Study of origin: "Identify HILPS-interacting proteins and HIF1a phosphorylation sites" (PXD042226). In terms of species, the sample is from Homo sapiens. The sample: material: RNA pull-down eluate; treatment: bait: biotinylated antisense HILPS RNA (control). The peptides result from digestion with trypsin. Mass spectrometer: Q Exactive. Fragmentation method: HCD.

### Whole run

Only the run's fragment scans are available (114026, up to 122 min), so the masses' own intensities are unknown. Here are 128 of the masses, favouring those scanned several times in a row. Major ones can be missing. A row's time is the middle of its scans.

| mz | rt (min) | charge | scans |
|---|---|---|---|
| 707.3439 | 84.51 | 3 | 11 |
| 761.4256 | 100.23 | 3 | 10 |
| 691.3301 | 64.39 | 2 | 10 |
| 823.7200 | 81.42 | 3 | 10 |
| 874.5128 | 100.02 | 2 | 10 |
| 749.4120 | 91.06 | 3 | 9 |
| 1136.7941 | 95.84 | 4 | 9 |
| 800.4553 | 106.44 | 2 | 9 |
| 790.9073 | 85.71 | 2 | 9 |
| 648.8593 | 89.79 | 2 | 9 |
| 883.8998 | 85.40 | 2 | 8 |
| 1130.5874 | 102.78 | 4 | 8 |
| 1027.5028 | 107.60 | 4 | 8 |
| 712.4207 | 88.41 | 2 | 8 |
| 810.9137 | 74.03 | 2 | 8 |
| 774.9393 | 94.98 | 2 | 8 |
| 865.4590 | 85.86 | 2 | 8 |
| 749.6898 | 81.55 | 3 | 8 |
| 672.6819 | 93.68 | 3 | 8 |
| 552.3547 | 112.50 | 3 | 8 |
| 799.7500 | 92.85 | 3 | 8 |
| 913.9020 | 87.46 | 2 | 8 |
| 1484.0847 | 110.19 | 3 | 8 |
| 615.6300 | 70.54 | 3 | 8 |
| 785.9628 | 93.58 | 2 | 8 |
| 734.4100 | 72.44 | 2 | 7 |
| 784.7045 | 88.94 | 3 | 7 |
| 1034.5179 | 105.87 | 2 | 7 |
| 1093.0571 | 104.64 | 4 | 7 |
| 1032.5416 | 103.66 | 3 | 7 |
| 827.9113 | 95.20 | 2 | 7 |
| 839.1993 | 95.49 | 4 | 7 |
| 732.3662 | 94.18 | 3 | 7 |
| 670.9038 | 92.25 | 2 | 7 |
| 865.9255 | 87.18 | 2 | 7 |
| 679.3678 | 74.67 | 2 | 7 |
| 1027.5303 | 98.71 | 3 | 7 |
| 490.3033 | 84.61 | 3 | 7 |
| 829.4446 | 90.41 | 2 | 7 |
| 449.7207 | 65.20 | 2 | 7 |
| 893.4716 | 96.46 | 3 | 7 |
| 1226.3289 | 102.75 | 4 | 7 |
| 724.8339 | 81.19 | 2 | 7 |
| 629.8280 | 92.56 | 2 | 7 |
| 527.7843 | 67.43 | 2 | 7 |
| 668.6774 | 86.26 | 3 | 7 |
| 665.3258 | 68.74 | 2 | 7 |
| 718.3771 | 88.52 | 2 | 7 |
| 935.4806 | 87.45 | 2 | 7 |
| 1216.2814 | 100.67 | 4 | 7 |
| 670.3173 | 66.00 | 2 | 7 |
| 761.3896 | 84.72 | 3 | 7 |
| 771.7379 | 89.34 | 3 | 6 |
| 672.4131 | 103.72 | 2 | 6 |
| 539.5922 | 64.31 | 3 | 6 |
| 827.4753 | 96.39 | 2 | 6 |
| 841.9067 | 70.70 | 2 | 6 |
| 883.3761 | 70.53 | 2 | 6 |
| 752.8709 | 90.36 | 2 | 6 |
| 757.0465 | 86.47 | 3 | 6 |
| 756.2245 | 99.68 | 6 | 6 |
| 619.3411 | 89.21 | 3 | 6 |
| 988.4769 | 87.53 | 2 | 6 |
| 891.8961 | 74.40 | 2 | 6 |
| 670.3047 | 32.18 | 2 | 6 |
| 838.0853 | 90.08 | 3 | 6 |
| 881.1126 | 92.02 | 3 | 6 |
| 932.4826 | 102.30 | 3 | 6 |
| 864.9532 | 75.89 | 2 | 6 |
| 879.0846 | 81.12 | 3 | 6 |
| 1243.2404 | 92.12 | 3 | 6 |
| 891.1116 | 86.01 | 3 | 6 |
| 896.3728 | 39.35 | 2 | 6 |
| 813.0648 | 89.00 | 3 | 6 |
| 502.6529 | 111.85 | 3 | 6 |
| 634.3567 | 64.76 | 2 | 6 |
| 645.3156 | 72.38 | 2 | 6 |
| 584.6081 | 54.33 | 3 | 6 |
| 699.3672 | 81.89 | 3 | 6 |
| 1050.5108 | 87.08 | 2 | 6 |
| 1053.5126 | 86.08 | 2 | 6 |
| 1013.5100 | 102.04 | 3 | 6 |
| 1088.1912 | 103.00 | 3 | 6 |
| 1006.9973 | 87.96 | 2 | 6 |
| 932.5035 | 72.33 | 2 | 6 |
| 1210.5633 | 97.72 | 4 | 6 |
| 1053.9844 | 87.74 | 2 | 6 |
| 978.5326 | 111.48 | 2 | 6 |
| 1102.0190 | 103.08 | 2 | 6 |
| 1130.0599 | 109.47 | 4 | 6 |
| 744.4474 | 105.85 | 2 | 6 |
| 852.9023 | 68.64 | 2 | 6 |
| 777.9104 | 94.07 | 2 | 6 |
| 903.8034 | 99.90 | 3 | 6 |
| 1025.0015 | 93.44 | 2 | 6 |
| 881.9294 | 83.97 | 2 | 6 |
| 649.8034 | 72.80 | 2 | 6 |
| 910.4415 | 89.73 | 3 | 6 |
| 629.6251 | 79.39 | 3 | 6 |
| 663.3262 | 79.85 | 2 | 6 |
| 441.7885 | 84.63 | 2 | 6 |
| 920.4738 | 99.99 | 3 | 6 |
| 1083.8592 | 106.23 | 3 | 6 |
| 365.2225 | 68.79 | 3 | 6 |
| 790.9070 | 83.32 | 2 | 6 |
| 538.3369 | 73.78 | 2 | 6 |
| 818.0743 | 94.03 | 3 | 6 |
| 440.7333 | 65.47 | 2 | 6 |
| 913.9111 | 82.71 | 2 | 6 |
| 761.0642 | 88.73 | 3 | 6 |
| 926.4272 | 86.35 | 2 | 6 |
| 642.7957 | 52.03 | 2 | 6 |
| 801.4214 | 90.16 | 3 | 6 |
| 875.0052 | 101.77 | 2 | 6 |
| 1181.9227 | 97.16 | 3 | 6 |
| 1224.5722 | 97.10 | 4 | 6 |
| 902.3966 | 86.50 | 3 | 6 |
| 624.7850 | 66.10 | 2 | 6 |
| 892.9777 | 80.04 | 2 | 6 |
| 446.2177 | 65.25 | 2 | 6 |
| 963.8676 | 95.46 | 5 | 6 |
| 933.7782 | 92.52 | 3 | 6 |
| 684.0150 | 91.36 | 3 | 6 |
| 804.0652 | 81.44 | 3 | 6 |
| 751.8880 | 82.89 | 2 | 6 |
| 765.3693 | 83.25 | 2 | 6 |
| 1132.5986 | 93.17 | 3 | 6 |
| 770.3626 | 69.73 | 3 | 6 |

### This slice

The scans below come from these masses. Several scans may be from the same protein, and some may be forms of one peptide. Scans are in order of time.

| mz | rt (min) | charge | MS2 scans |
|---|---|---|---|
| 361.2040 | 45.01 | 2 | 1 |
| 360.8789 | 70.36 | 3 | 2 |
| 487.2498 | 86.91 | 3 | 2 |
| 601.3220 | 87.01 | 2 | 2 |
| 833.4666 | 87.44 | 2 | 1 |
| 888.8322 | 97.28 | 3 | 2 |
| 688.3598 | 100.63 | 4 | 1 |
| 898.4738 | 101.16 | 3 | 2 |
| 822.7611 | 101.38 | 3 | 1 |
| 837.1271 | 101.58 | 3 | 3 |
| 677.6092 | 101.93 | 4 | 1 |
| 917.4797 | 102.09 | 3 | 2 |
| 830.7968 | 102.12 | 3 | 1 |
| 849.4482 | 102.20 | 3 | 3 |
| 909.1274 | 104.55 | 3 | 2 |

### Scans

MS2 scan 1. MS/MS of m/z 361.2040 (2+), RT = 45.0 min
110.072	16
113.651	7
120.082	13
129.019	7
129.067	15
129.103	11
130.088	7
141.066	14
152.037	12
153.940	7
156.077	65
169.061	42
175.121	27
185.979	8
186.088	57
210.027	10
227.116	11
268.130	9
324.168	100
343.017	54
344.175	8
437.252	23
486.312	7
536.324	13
Peak identities:
y1 156.077
y2 227.116
y3 324.168
y4 437.252
y5 536.324
b2 186.088
b2-NH3 169.061
b3-NH3 268.130
immonium H 110.072
Best candidate: GQVLPAH 99%
Protein: Acetyl-CoA carboxylase 1 (ACACA, Q13085)

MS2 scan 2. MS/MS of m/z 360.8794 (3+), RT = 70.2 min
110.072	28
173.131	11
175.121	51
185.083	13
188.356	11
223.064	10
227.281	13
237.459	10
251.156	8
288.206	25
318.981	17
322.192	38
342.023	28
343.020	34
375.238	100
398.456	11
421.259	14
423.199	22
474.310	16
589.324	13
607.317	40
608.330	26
Peak identities:
y1 175.121
y2 288.206
y3 375.238
y4 474.310
y5 589.324
b3 322.192
b4 421.259
b6 607.317
internal HVAD 423.199
immonium H 110.072
Best candidate: ALHVADVSLR 99%
Protein: Acetyl-CoA carboxylase 1 (ACACA, Q13085)

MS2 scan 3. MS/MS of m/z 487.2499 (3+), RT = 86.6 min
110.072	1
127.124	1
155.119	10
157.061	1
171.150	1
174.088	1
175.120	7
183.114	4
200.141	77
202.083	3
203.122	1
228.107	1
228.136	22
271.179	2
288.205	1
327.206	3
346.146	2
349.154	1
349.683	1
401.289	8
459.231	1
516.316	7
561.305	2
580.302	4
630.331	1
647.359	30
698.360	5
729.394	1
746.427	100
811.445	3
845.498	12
Peak identities:
y1 175.120
y4 561.305
y5 698.360
y5²⁺ 349.683
y6 811.445
y9²⁺ 580.302
b2 202.083
a2 174.088
immonium H 110.072
Best candidate: NSVSNFLHSLE(cam)R 35% or something else 65%
Protein: Acetyl-CoA carboxylase 1 (ACACA, Q13085), if the peptide is right

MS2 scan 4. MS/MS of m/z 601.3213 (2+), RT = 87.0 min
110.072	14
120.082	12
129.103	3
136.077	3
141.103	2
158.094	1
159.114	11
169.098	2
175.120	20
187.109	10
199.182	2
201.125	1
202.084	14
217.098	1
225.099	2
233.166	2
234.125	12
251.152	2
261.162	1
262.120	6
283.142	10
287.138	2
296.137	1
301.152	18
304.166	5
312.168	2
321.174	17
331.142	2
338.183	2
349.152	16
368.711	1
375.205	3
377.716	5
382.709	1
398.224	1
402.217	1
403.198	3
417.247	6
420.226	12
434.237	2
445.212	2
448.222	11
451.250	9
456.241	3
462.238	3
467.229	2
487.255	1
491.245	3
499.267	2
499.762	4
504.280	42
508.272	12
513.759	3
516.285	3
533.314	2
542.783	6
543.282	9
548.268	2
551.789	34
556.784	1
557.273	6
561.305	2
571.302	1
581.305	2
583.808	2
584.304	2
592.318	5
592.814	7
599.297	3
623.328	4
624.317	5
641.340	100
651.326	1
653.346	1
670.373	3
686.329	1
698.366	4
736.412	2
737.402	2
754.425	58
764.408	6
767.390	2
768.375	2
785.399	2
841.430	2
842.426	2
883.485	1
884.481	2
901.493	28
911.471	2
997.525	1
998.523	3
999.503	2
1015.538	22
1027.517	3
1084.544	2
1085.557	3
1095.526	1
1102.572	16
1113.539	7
Peak identities:
y1 175.120
y2 304.166
y3 417.247
y4 504.280
y5 641.340
y5²⁺ 321.174
y6 754.425
y6²⁺ 377.716
y7 901.493
y7²⁺ 451.250
y8 1015.538
y8²⁺ 508.272
y9 1102.572
y9²⁺ 551.789
b2 187.109
b3 301.152
b4 448.222
b5 561.305
b6 698.366
b7 785.399
b9 1027.517
y1-NH3 158.094
y2-NH3 287.138
y4-NH3 487.255
y5-H2O 623.328
y5-NH3 624.317
y5-H2O²⁺ 312.168
y6-H2O 736.412
y6-NH3 737.402
y6-H2O²⁺ 368.711
y7-H2O 883.485
y8-H2O 997.525
y8-H2O²⁺ 499.267
y8-NH3²⁺ 499.762
y9-H2O²⁺ 542.783
b2-H2O 169.098
b3-H2O 283.142
b7-H2O 767.390
b7-NH3 768.375
a2 159.114
a4 420.226
a5 533.314
a6 670.373
precursor-H2O²⁺ 592.318
precursor-NH3²⁺ 592.814
internal SL 201.125
internal SN 202.084
internal HS 225.099
internal FL-CO 233.166
internal NF-CO 234.125
internal LH 251.152
internal FL 261.162
internal NF 262.120
internal SNF-H2O 331.142
internal LHS 338.183
internal SNF 349.152
internal NFL 375.205
internal FLH 398.224
internal SNFL 462.238
internal HSLE 467.229
immonium H 110.072
immonium F 120.082
Best candidate: VSNFLHSLER 99%
Protein: Acetyl-CoA carboxylase 1 (ACACA, Q13085)

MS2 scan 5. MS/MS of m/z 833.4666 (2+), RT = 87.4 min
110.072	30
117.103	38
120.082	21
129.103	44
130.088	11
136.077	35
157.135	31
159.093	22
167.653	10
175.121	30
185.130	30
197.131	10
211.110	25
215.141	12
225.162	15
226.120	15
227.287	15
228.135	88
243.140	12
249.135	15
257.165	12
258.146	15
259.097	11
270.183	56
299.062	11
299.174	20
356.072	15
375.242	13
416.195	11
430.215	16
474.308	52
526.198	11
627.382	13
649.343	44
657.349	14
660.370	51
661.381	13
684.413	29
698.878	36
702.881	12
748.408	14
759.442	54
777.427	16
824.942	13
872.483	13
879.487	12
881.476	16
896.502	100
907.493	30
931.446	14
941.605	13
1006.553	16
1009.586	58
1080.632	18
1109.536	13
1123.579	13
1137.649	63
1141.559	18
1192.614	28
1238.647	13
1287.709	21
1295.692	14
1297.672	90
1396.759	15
Compared with scan 2, this peptide measures about 585.30 Da heavier. The peaks in common include that scan's y1, y3 and y4. Shifted by that mass: scan 2's b3 to 907.493 (b9 here), b4 to 1006.553 (b10 here), b6 to 1192.614 (b12 here).
Peak identities:
y1 175.121
y3 375.242
y4 474.308
y6 660.370
y7 759.442
y8 896.502
y9 1009.586
y10 1080.632
y11 1137.649
y12 1297.672
y12²⁺ 649.343
y13 1396.759
y13²⁺ 698.878
y14²⁺ 748.408
b3 270.183
b7 657.349
b9 907.493
b10 1006.553
b12 1192.614
y8-NH3 879.487
precursor-NH3²⁺ 824.942
internal AL-CO 157.135
internal AL 185.130
immonium H 110.072
Best candidate: LGVVC(cam)GALHVADVSLR 99%
Protein: Acetyl-CoA carboxylase 1 (ACACA, Q13085)

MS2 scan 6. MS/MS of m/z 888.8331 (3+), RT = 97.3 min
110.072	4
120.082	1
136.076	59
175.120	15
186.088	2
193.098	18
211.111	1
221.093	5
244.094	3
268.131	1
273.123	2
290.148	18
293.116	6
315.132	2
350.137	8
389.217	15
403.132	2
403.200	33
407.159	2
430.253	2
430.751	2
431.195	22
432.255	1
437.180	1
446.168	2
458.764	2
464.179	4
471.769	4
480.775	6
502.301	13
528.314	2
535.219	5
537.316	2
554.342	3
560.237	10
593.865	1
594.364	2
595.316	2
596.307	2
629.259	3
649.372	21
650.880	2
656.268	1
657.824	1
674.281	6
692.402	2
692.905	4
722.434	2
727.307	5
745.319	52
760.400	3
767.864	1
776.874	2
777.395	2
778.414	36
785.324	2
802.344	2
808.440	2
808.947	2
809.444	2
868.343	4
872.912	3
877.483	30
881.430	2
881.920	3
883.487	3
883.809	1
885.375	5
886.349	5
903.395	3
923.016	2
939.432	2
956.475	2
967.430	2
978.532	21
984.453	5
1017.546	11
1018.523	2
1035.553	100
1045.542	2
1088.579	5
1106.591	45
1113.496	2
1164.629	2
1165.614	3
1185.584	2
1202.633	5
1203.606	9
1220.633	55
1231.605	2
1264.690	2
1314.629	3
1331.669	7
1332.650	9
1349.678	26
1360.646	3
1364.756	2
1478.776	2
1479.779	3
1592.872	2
Peak identities:
y5 595.316
y10 1164.629
y12 1364.756
y13 1478.776
b5 554.342
b7 722.434
b8²⁺ 430.253
b9²⁺ 480.775
b10²⁺ 537.316
b11²⁺ 593.865
b12²⁺ 650.880
b15²⁺ 808.440
b9-H2O²⁺ 471.769
b10-H2O²⁺ 528.314
b13-H2O²⁺ 692.402
immonium H 110.072
immonium Y 136.076
b8²⁺+i 430.751
b11²⁺+i 594.364
b15²⁺+i 808.947
b15²⁺+2i 809.444
y13+i 1479.779
Best candidate: RGQVLPAHTLLNTVDVELIYEGVK 45% or something else 55%
Protein: Acetyl-CoA carboxylase 1 (ACACA, Q13085), if the peptide is right

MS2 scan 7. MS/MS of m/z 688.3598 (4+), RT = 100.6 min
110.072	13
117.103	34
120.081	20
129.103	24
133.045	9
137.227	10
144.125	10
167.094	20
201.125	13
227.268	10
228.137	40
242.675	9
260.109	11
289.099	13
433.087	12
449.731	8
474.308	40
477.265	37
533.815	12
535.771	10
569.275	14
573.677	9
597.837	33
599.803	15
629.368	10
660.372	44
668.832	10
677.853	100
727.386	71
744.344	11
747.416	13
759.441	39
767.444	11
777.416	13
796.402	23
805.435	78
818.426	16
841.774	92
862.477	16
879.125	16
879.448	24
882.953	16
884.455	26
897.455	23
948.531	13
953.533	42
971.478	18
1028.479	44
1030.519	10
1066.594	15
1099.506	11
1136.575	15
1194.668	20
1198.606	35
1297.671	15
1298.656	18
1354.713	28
Relative to scan 5, this peptide measures about 1084.49 Da heavier. The peaks in common include scan 5's y4, y6 and y7.
Peak identities:
y4 474.308
y6 660.372
y7 759.441
y8 953.533
y8²⁺ 477.265
y9 1066.594
y9²⁺ 533.815
y11 1194.668
y11²⁺ 597.837
y12 1354.713
y12²⁺ 677.853
y13²⁺ 727.386
y15²⁺ 805.435
y23³⁺ 841.774
y24³⁺ 884.455
b2 228.137
b7 796.402
b8 897.455
b9 1028.479
b11 1198.606
b11²⁺ 599.803
b12 1297.671
b8-H2O 879.448
internal SL 201.125
internal VC(cam) 260.109
internal C(cam)GA 289.099
immonium H 110.072
immonium C(cam) 133.045
Best candidate: VQAERPDTMLGVVC(cam)GALH(cam)VADVSLR 90%
Protein: Acetyl-CoA carboxylase 1 (ACACA, Q13085)

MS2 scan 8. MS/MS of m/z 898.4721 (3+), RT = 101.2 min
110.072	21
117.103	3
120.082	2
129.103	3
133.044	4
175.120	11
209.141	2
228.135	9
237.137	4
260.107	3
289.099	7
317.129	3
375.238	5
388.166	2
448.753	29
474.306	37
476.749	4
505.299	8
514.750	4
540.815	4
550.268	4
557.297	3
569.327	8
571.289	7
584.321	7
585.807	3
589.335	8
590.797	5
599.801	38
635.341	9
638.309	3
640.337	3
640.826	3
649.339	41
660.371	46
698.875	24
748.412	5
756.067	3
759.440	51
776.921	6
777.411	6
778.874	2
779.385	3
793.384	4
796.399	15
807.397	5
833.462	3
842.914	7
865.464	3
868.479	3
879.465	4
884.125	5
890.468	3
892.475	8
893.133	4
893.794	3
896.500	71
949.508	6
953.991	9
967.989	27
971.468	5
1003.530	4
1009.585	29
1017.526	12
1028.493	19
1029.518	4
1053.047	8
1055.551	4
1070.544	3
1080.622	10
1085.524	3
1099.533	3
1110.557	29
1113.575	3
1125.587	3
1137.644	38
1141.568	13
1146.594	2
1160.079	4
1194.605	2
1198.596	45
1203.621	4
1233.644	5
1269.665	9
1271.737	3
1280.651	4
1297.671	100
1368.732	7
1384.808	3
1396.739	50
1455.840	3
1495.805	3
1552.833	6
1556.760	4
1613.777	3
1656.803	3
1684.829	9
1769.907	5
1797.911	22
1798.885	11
Relative to scan 7, the neutral mass is about 57.02 Da lighter. The peaks in common include scan 7's b7, b9, b11, b11²⁺, b12, y4, y6 and y7. Moved by the same mass, divided by the ion's charge: that scan's y8 to 896.500, y8²⁺ to 448.753, y9 to 1009.585, y9²⁺ to 505.299, y11 to 1137.644.
Peak identities:
y1 175.120
y3 375.238
y4 474.306
y5 589.335
y6 660.371
y7 759.440
y8 896.500
y8²⁺ 448.753
y9 1009.585
y9²⁺ 505.299
y10 1080.622
y10²⁺ 540.815
y11 1137.644
y11²⁺ 569.327
y14 1495.805
y14²⁺ 748.412
y15 1552.833
y15²⁺ 776.921
y16²⁺ 833.462
y18²⁺ 949.508
y20²⁺ 1055.551
y23²⁺ 1233.644
b2 228.135
b5 584.321
b7 796.399
b9 1028.493
b9²⁺ 514.750
b10 1141.568
b10²⁺ 571.289
b11 1198.596
b11²⁺ 599.801
b12 1297.671
b12²⁺ 649.339
b13 1396.739
b13²⁺ 698.875
b14 1556.760
b15 1613.777
b15²⁺ 807.397
b16 1684.829
b16²⁺ 842.914
b17 1797.911
b18²⁺ 967.989
b19²⁺ 1017.526
b20²⁺ 1053.047
b21²⁺ 1110.557
b22²⁺ 1160.079
y8-NH3 879.465
y17-NH3²⁺ 890.468
b11-H2O²⁺ 590.797
b12-NH3 1280.651
b12-H2O²⁺ 640.337
b12-NH3²⁺ 640.826
b23-H2O²⁺ 1194.605
a10 1113.575
a12 1269.665
a13 1368.732
a17 1769.907
precursor-H2O³⁺ 892.475
internal HV-CO 209.141
internal HV 237.137
internal VC(cam) 260.107
internal C(cam)GA 289.099
internal VC(cam)G 317.129
internal VC(cam)GA 388.166
immonium H 110.072
immonium C(cam) 133.044
Best candidate: VQAERPDTMLGVVC(cam)GALHVADVSLR 99%
Protein: Acetyl-CoA carboxylase 1 (ACACA, Q13085)

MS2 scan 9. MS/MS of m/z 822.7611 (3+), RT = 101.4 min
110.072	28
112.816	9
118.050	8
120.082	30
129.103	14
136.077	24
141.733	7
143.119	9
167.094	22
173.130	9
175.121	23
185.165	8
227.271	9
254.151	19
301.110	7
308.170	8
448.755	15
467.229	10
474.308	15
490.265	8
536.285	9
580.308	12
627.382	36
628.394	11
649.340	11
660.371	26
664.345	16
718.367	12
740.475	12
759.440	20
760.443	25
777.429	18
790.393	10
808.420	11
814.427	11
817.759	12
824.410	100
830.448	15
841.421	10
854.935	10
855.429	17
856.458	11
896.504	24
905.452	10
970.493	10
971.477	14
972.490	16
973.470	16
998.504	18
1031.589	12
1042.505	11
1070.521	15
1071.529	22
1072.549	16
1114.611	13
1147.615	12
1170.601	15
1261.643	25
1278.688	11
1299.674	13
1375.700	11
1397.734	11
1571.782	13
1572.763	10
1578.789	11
Compared with scan 8, the neutral mass is about 227.13 Da lighter. Shared peaks include scan 8's y1, y4, y6, y7, y8 and y8²⁺. Moved by the same mass: scan 8's b11 to 971.477 (b9 here).
Peak identities:
y1 175.121
y4 474.308
y6 660.371
y7 759.440
y8 896.504
y8²⁺ 448.755
y12²⁺ 649.340
b9 971.477
y19-NH3²⁺ 998.504
immonium H 110.072
Best candidate: AERPDTMLGVVC(cam)GALHVADVSLR 90%
Protein: Acetyl-CoA carboxylase 1 (ACACA, Q13085)

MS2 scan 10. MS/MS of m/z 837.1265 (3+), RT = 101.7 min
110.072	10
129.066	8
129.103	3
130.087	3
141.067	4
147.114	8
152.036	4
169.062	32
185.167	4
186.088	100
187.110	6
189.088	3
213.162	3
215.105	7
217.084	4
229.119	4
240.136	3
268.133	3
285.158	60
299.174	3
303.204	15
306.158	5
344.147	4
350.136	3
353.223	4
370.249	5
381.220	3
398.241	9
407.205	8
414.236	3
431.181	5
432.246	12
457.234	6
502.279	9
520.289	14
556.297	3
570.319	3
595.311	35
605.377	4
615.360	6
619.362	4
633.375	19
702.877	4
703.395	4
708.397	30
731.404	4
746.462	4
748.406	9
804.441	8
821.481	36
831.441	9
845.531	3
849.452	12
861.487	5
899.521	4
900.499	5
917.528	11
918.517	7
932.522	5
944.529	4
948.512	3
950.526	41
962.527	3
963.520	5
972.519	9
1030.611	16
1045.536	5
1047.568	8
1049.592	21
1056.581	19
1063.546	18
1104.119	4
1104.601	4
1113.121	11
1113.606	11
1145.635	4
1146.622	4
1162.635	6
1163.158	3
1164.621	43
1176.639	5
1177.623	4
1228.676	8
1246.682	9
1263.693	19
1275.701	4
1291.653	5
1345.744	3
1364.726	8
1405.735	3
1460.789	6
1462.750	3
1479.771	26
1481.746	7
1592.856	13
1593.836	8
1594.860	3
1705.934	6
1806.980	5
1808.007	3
Peak identities:
y1 147.114
y3 303.204
y4 432.246
y5 595.311
y6 708.397
y7 821.481
y8 950.526
y9 1049.592
y10 1164.621
y11 1263.693
y12 1364.726
y13 1479.771
y14 1592.856
y15 1705.934
y16 1806.980
y17²⁺ 972.519
y19²⁺ 1056.581
y20²⁺ 1113.121
y21²⁺ 1162.635
b2 186.088
b3 285.158
b4 398.241
b7 703.395
b8 804.441
b9 917.528
b10 1030.611
b11 1145.635
b12 1246.682
b13 1345.744
b14 1460.789
y1-H2O 129.103
y1-NH3 130.087
y4-H2O 414.236
y8-H2O 932.522
y10-H2O 1146.622
y13-NH3 1462.750
y17-H2O²⁺ 963.520
y19-H2O²⁺ 1047.568
y20-H2O²⁺ 1104.119
y20-NH3²⁺ 1104.601
b2-NH3 169.062
b3-NH3 268.133
b4-NH3 381.220
b9-H2O 899.521
b9-NH3 900.499
b12-H2O 1228.676
a4 370.249
precursor-NH3³⁺ 831.441
internal VL-CO 185.167
internal VD-CO 187.110
internal N(deam)T-CO 189.088
internal VL 213.162
internal VD 215.105
internal N(deam)T 217.084
internal LN(deam) 229.119
internal PAH 306.158
internal DVE 344.147
internal YEG 350.136
internal PAHT 407.205
internal N(deam)TVD 431.181
internal DVEL 457.234
internal PAHTL 520.289
internal PAHTLL 633.375
immonium H 110.072
Best candidate: GQVLPAHTLLN(deam)TVDVELIYEGVK 99%
Protein: Acetyl-CoA carboxylase 1 (ACACA, Q13085)

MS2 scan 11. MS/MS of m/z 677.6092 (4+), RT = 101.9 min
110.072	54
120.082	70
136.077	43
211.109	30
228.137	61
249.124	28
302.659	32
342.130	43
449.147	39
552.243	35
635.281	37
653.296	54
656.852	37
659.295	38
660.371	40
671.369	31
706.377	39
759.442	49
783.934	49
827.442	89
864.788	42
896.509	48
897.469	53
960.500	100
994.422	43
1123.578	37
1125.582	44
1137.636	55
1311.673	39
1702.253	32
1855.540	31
Peak identities:
y6 660.371
y7 759.442
y8 896.509
y11 1137.636
y12 1311.673
y15²⁺ 783.934
y23³⁺ 827.442
b2 228.137
b2-NH3 211.109
b10-H2O 1123.578
b17-H2O²⁺ 897.469
immonium H 110.072
Best candidate: VQAERPDTMLGVVC(pam)GALHVADVSLR 35% or something else 65%
Protein: Acetyl-CoA carboxylase 1 (ACACA, Q13085), if the peptide is right

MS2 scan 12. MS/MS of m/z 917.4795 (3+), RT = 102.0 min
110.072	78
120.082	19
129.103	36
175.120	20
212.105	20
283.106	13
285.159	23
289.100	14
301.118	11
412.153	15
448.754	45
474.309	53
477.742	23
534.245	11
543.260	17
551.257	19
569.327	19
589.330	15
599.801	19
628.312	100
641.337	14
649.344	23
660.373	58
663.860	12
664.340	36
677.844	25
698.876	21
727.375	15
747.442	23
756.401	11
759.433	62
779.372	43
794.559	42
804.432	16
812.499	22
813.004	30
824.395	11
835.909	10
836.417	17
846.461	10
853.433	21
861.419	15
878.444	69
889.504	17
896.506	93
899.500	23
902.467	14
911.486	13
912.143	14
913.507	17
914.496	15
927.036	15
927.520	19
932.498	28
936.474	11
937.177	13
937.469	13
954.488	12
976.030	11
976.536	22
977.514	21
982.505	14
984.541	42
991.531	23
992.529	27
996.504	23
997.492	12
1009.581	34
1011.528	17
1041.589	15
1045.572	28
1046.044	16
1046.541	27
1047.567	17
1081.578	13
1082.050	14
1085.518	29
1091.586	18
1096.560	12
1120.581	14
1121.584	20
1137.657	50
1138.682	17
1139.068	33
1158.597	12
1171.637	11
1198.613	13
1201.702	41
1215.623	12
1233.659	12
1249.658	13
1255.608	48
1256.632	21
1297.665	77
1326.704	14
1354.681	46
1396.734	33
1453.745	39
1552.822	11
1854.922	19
Same neutral mass as scan 7, at another charge. A modification may sit on another residue here, which would move the fragments between the two sites. Shared peaks include scan 7's y4, y6 and y7.
Peak identities:
y1 175.120
y4 474.309
y5 589.330
y6 660.373
y7 759.433
y8 896.506
y8²⁺ 448.754
y9 1009.581
y11 1137.657
y11²⁺ 569.327
y12 1297.665
y12²⁺ 649.344
y13 1396.734
y13²⁺ 698.876
y15 1552.822
y23²⁺ 1233.659
b2 285.159
b5 641.337
b7 853.433
b8 954.488
b8²⁺ 477.742
b9 1085.518
b9²⁺ 543.260
b10 1198.613
b10²⁺ 599.801
b11 1255.608
b11²⁺ 628.312
b12 1354.681
b12²⁺ 677.844
b13 1453.745
b13²⁺ 727.375
b15²⁺ 835.909
b17 1854.922
b18²⁺ 996.504
b19²⁺ 1046.044
b21²⁺ 1139.068
y20-H2O²⁺ 1046.541
b8-H2O 936.474
b9-H2O²⁺ 534.245
a1 129.103
precursor-H2O³⁺ 911.486
internal C(cam)GA 289.100
immonium H 110.072
b15²⁺+i 836.417
Best candidate: (cam)-VQAERPDTMLGVVC(cam)GALHVADVSLR 50% or something else 50%
Protein: Acetyl-CoA carboxylase 1 (ACACA, Q13085), if the peptide is right

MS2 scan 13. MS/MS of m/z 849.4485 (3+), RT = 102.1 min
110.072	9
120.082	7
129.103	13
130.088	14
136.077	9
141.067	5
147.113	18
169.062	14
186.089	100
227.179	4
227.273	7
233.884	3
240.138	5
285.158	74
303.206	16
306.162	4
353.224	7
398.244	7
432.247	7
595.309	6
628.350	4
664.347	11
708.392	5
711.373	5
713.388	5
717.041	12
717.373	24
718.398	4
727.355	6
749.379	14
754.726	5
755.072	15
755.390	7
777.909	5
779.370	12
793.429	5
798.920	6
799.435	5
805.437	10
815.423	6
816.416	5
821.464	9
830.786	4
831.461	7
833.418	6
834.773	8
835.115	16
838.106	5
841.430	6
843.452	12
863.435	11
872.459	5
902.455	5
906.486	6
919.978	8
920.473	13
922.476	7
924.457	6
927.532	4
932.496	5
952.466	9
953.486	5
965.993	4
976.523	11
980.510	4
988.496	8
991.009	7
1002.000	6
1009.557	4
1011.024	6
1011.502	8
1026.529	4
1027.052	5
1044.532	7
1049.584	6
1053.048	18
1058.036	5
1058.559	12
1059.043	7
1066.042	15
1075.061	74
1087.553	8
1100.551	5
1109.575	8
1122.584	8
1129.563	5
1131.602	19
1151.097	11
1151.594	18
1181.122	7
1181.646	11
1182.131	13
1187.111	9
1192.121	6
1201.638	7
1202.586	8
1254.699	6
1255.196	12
Against scan 10, the neutral mass is about 36.97 Da heavier. Shared peaks include scan 10's b4, y1, y3, y4, y5, y6, y7 and y9. Moved by the same mass, divided by the ion's charge: that scan's y17²⁺ to 991.009, y19²⁺ to 1075.061, y20²⁺ to 1131.602, y21²⁺ to 1181.122.
Peak identities:
y1 147.113
y3 303.206
y4 432.247
y5 595.309
y6 708.392
y7 821.464
y9 1049.584
y10 1202.586
y14²⁺ 815.423
y16²⁺ 922.476
y17²⁺ 991.009
y18²⁺ 1026.529
y19²⁺ 1075.061
y20²⁺ 1131.602
y21²⁺ 1181.122
b2 186.089
b3 285.158
b4 398.244
b14²⁺ 749.379
b15²⁺ 798.920
b16²⁺ 863.435
b17²⁺ 919.978
b18²⁺ 976.523
b19²⁺ 1058.036
b20²⁺ 1122.584
b21²⁺ 1151.097
y1-H2O 129.103
y1-NH3 130.088
y8-H2O 932.496
y19-H2O²⁺ 1066.042
b2-NH3 169.062
b22-NH3²⁺ 1192.121
precursor-H2O³⁺ 843.452
immonium H 110.072
immonium Y 136.077
b17²⁺+i 920.473
b21²⁺+i 1151.594
Best candidate: GQVLPAHTLLNTVDVELIYEGVK with a potassium ion in place of a proton (+37.956 Da); the site is not settled 90%
Protein: Acetyl-CoA carboxylase 1 (ACACA, Q13085)

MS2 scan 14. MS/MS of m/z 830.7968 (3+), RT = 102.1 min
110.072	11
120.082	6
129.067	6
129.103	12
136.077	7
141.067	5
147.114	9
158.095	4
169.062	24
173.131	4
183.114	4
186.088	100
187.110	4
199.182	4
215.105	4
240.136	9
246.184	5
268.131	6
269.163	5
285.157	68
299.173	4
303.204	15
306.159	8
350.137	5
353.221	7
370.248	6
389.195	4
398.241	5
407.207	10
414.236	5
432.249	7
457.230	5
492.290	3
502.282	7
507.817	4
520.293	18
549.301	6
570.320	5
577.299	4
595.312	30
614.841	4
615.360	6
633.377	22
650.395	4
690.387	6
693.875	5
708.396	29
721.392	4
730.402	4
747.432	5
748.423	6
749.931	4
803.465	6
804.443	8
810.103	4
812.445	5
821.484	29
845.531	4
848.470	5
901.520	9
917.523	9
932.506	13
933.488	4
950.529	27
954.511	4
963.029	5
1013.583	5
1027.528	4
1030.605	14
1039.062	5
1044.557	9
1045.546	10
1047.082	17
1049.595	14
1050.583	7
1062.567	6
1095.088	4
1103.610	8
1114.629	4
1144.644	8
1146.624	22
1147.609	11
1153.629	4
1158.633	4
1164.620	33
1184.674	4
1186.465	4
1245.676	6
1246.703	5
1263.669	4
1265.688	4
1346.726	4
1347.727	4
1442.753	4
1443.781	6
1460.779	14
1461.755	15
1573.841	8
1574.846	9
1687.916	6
Peak identities: no ion series assigned
Best candidate: unassigned

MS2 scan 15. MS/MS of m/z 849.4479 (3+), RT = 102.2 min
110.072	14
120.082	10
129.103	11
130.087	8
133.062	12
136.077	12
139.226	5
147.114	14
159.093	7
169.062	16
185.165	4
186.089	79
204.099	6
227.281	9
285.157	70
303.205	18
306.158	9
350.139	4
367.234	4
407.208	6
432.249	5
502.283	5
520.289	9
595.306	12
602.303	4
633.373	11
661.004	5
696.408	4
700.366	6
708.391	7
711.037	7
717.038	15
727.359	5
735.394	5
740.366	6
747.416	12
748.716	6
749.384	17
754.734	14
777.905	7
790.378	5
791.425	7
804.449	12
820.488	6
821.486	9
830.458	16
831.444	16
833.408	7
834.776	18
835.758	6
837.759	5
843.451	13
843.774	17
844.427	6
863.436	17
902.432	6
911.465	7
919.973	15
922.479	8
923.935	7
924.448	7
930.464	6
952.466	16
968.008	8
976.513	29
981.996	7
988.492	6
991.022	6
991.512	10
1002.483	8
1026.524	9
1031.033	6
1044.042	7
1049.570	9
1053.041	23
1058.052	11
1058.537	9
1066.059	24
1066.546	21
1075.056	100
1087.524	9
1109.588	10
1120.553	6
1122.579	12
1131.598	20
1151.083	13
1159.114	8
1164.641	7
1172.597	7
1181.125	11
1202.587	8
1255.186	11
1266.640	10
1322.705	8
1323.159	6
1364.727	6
The same precursor as scan 13 and at about the same time. A modification may sit on another residue here, which would move the fragments between the two sites. Shared peaks include that scan's y6, y10, y16²⁺, y17²⁺, y18²⁺, y19²⁺, y20²⁺ and y21²⁺.
Peak identities:
y1 147.114
y3 303.205
y4 432.249
y5 595.306
y6 708.391
y7 821.486
y8 988.492
y9 1087.524
y10 1202.587
y16²⁺ 922.479
y17²⁺ 991.022
y18²⁺ 1026.524
y19²⁺ 1075.056
y20²⁺ 1131.598
y20³⁺ 754.734
y21²⁺ 1181.125
b2 186.089
b3 285.157
b8 804.449
b16²⁺ 863.436
b17²⁺ 919.973
b18²⁺ 976.513
b19²⁺ 1058.052
b20²⁺ 1122.579
b21²⁺ 1151.083
y1-H2O 129.103
y1-NH3 130.087
y17-H2O²⁺ 981.996
y19-H2O²⁺ 1066.059
y19-NH3²⁺ 1066.546
y21-NH3²⁺ 1172.597
b2-NH3 169.062
b17-NH3²⁺ 911.465
b18-NH3²⁺ 968.008
precursor-H2O³⁺ 843.451
precursor-NH3³⁺ 843.774
internal PAH 306.158
internal YEG 350.139
internal PAHT 407.208
internal PAHTL 520.289
internal PAHTLL 633.373
immonium H 110.072
immonium Y 136.077
Best candidate: GQVLPAHTLLNTVDVELIYEGVK and a potassium ion in place of a proton (+37.956 Da), position not fixed by the fragments 90%
Protein: Acetyl-CoA carboxylase 1 (ACACA, Q13085)

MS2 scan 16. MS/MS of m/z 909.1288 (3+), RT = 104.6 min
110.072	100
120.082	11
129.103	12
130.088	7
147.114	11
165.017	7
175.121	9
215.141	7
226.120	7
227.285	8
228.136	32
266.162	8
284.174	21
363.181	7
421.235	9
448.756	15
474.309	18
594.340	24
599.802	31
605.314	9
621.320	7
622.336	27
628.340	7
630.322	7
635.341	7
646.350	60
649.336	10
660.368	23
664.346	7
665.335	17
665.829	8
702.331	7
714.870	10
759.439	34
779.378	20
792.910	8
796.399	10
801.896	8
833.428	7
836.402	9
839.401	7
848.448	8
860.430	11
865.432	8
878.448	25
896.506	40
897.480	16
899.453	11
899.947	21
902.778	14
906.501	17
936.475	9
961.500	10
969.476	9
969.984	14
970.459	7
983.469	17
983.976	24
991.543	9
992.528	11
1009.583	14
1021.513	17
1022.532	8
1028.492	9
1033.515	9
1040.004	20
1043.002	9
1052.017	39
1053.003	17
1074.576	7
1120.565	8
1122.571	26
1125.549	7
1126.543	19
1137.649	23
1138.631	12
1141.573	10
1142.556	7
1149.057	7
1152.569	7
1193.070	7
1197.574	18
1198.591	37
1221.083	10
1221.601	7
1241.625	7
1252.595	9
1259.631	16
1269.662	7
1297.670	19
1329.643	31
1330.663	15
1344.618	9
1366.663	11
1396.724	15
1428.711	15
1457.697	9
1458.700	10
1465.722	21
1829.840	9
Peak identities: no ion series assigned
Best candidate: unknown

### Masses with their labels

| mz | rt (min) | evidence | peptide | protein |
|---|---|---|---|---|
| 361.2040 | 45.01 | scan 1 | GQVLPAH | ACACA |
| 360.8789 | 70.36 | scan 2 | ALHVADVSLR | ACACA |
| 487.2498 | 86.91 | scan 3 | NSVSNFLHSLE(cam)R (only a guess) | ACACA, if the peptide is right |
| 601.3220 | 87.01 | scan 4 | VSNFLHSLER | ACACA |
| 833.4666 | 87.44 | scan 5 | LGVVC(cam)GALHVADVSLR | ACACA |
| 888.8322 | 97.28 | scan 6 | RGQVLPAHTLLNTVDVELIYEGVK (only a guess) | ACACA, if the peptide is right |
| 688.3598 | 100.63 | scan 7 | VQAERPDTMLGVVC(cam)GALH(cam)VADVSLR | ACACA |
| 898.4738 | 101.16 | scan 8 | VQAERPDTMLGVVC(cam)GALHVADVSLR | ACACA |
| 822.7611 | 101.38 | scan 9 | AERPDTMLGVVC(cam)GALHVADVSLR | ACACA |
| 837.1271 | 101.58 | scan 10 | GQVLPAHTLLN(deam)TVDVELIYEGVK | ACACA |
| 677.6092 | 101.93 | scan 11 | VQAERPDTMLGVVC(pam)GALHVADVSLR (only a guess) | ACACA, if the peptide is right |
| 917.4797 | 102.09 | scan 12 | (cam)-VQAERPDTMLGVVC(cam)GALHVADVSLR (uncertain) | ACACA, if the peptide is right |
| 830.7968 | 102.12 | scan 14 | unassigned | - |
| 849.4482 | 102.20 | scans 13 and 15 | GQVLPAHTLLNTVDVELIYEGVK with a potassium ion in place of a proton (+37.956 Da); the site is not settled | ACACA |
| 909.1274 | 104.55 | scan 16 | unassigned | - |

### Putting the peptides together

- Scans 1, 2, 4, 5, 7, 8, 9, 10, 13 and 15: 7 peptides of Acetyl-CoA carboxylase 1 (ACACA, Q13085). These scans cover residues 621-645 and 648-680 of its 2346 residues. Scans 3, 6, 11 and 12 may belong here too.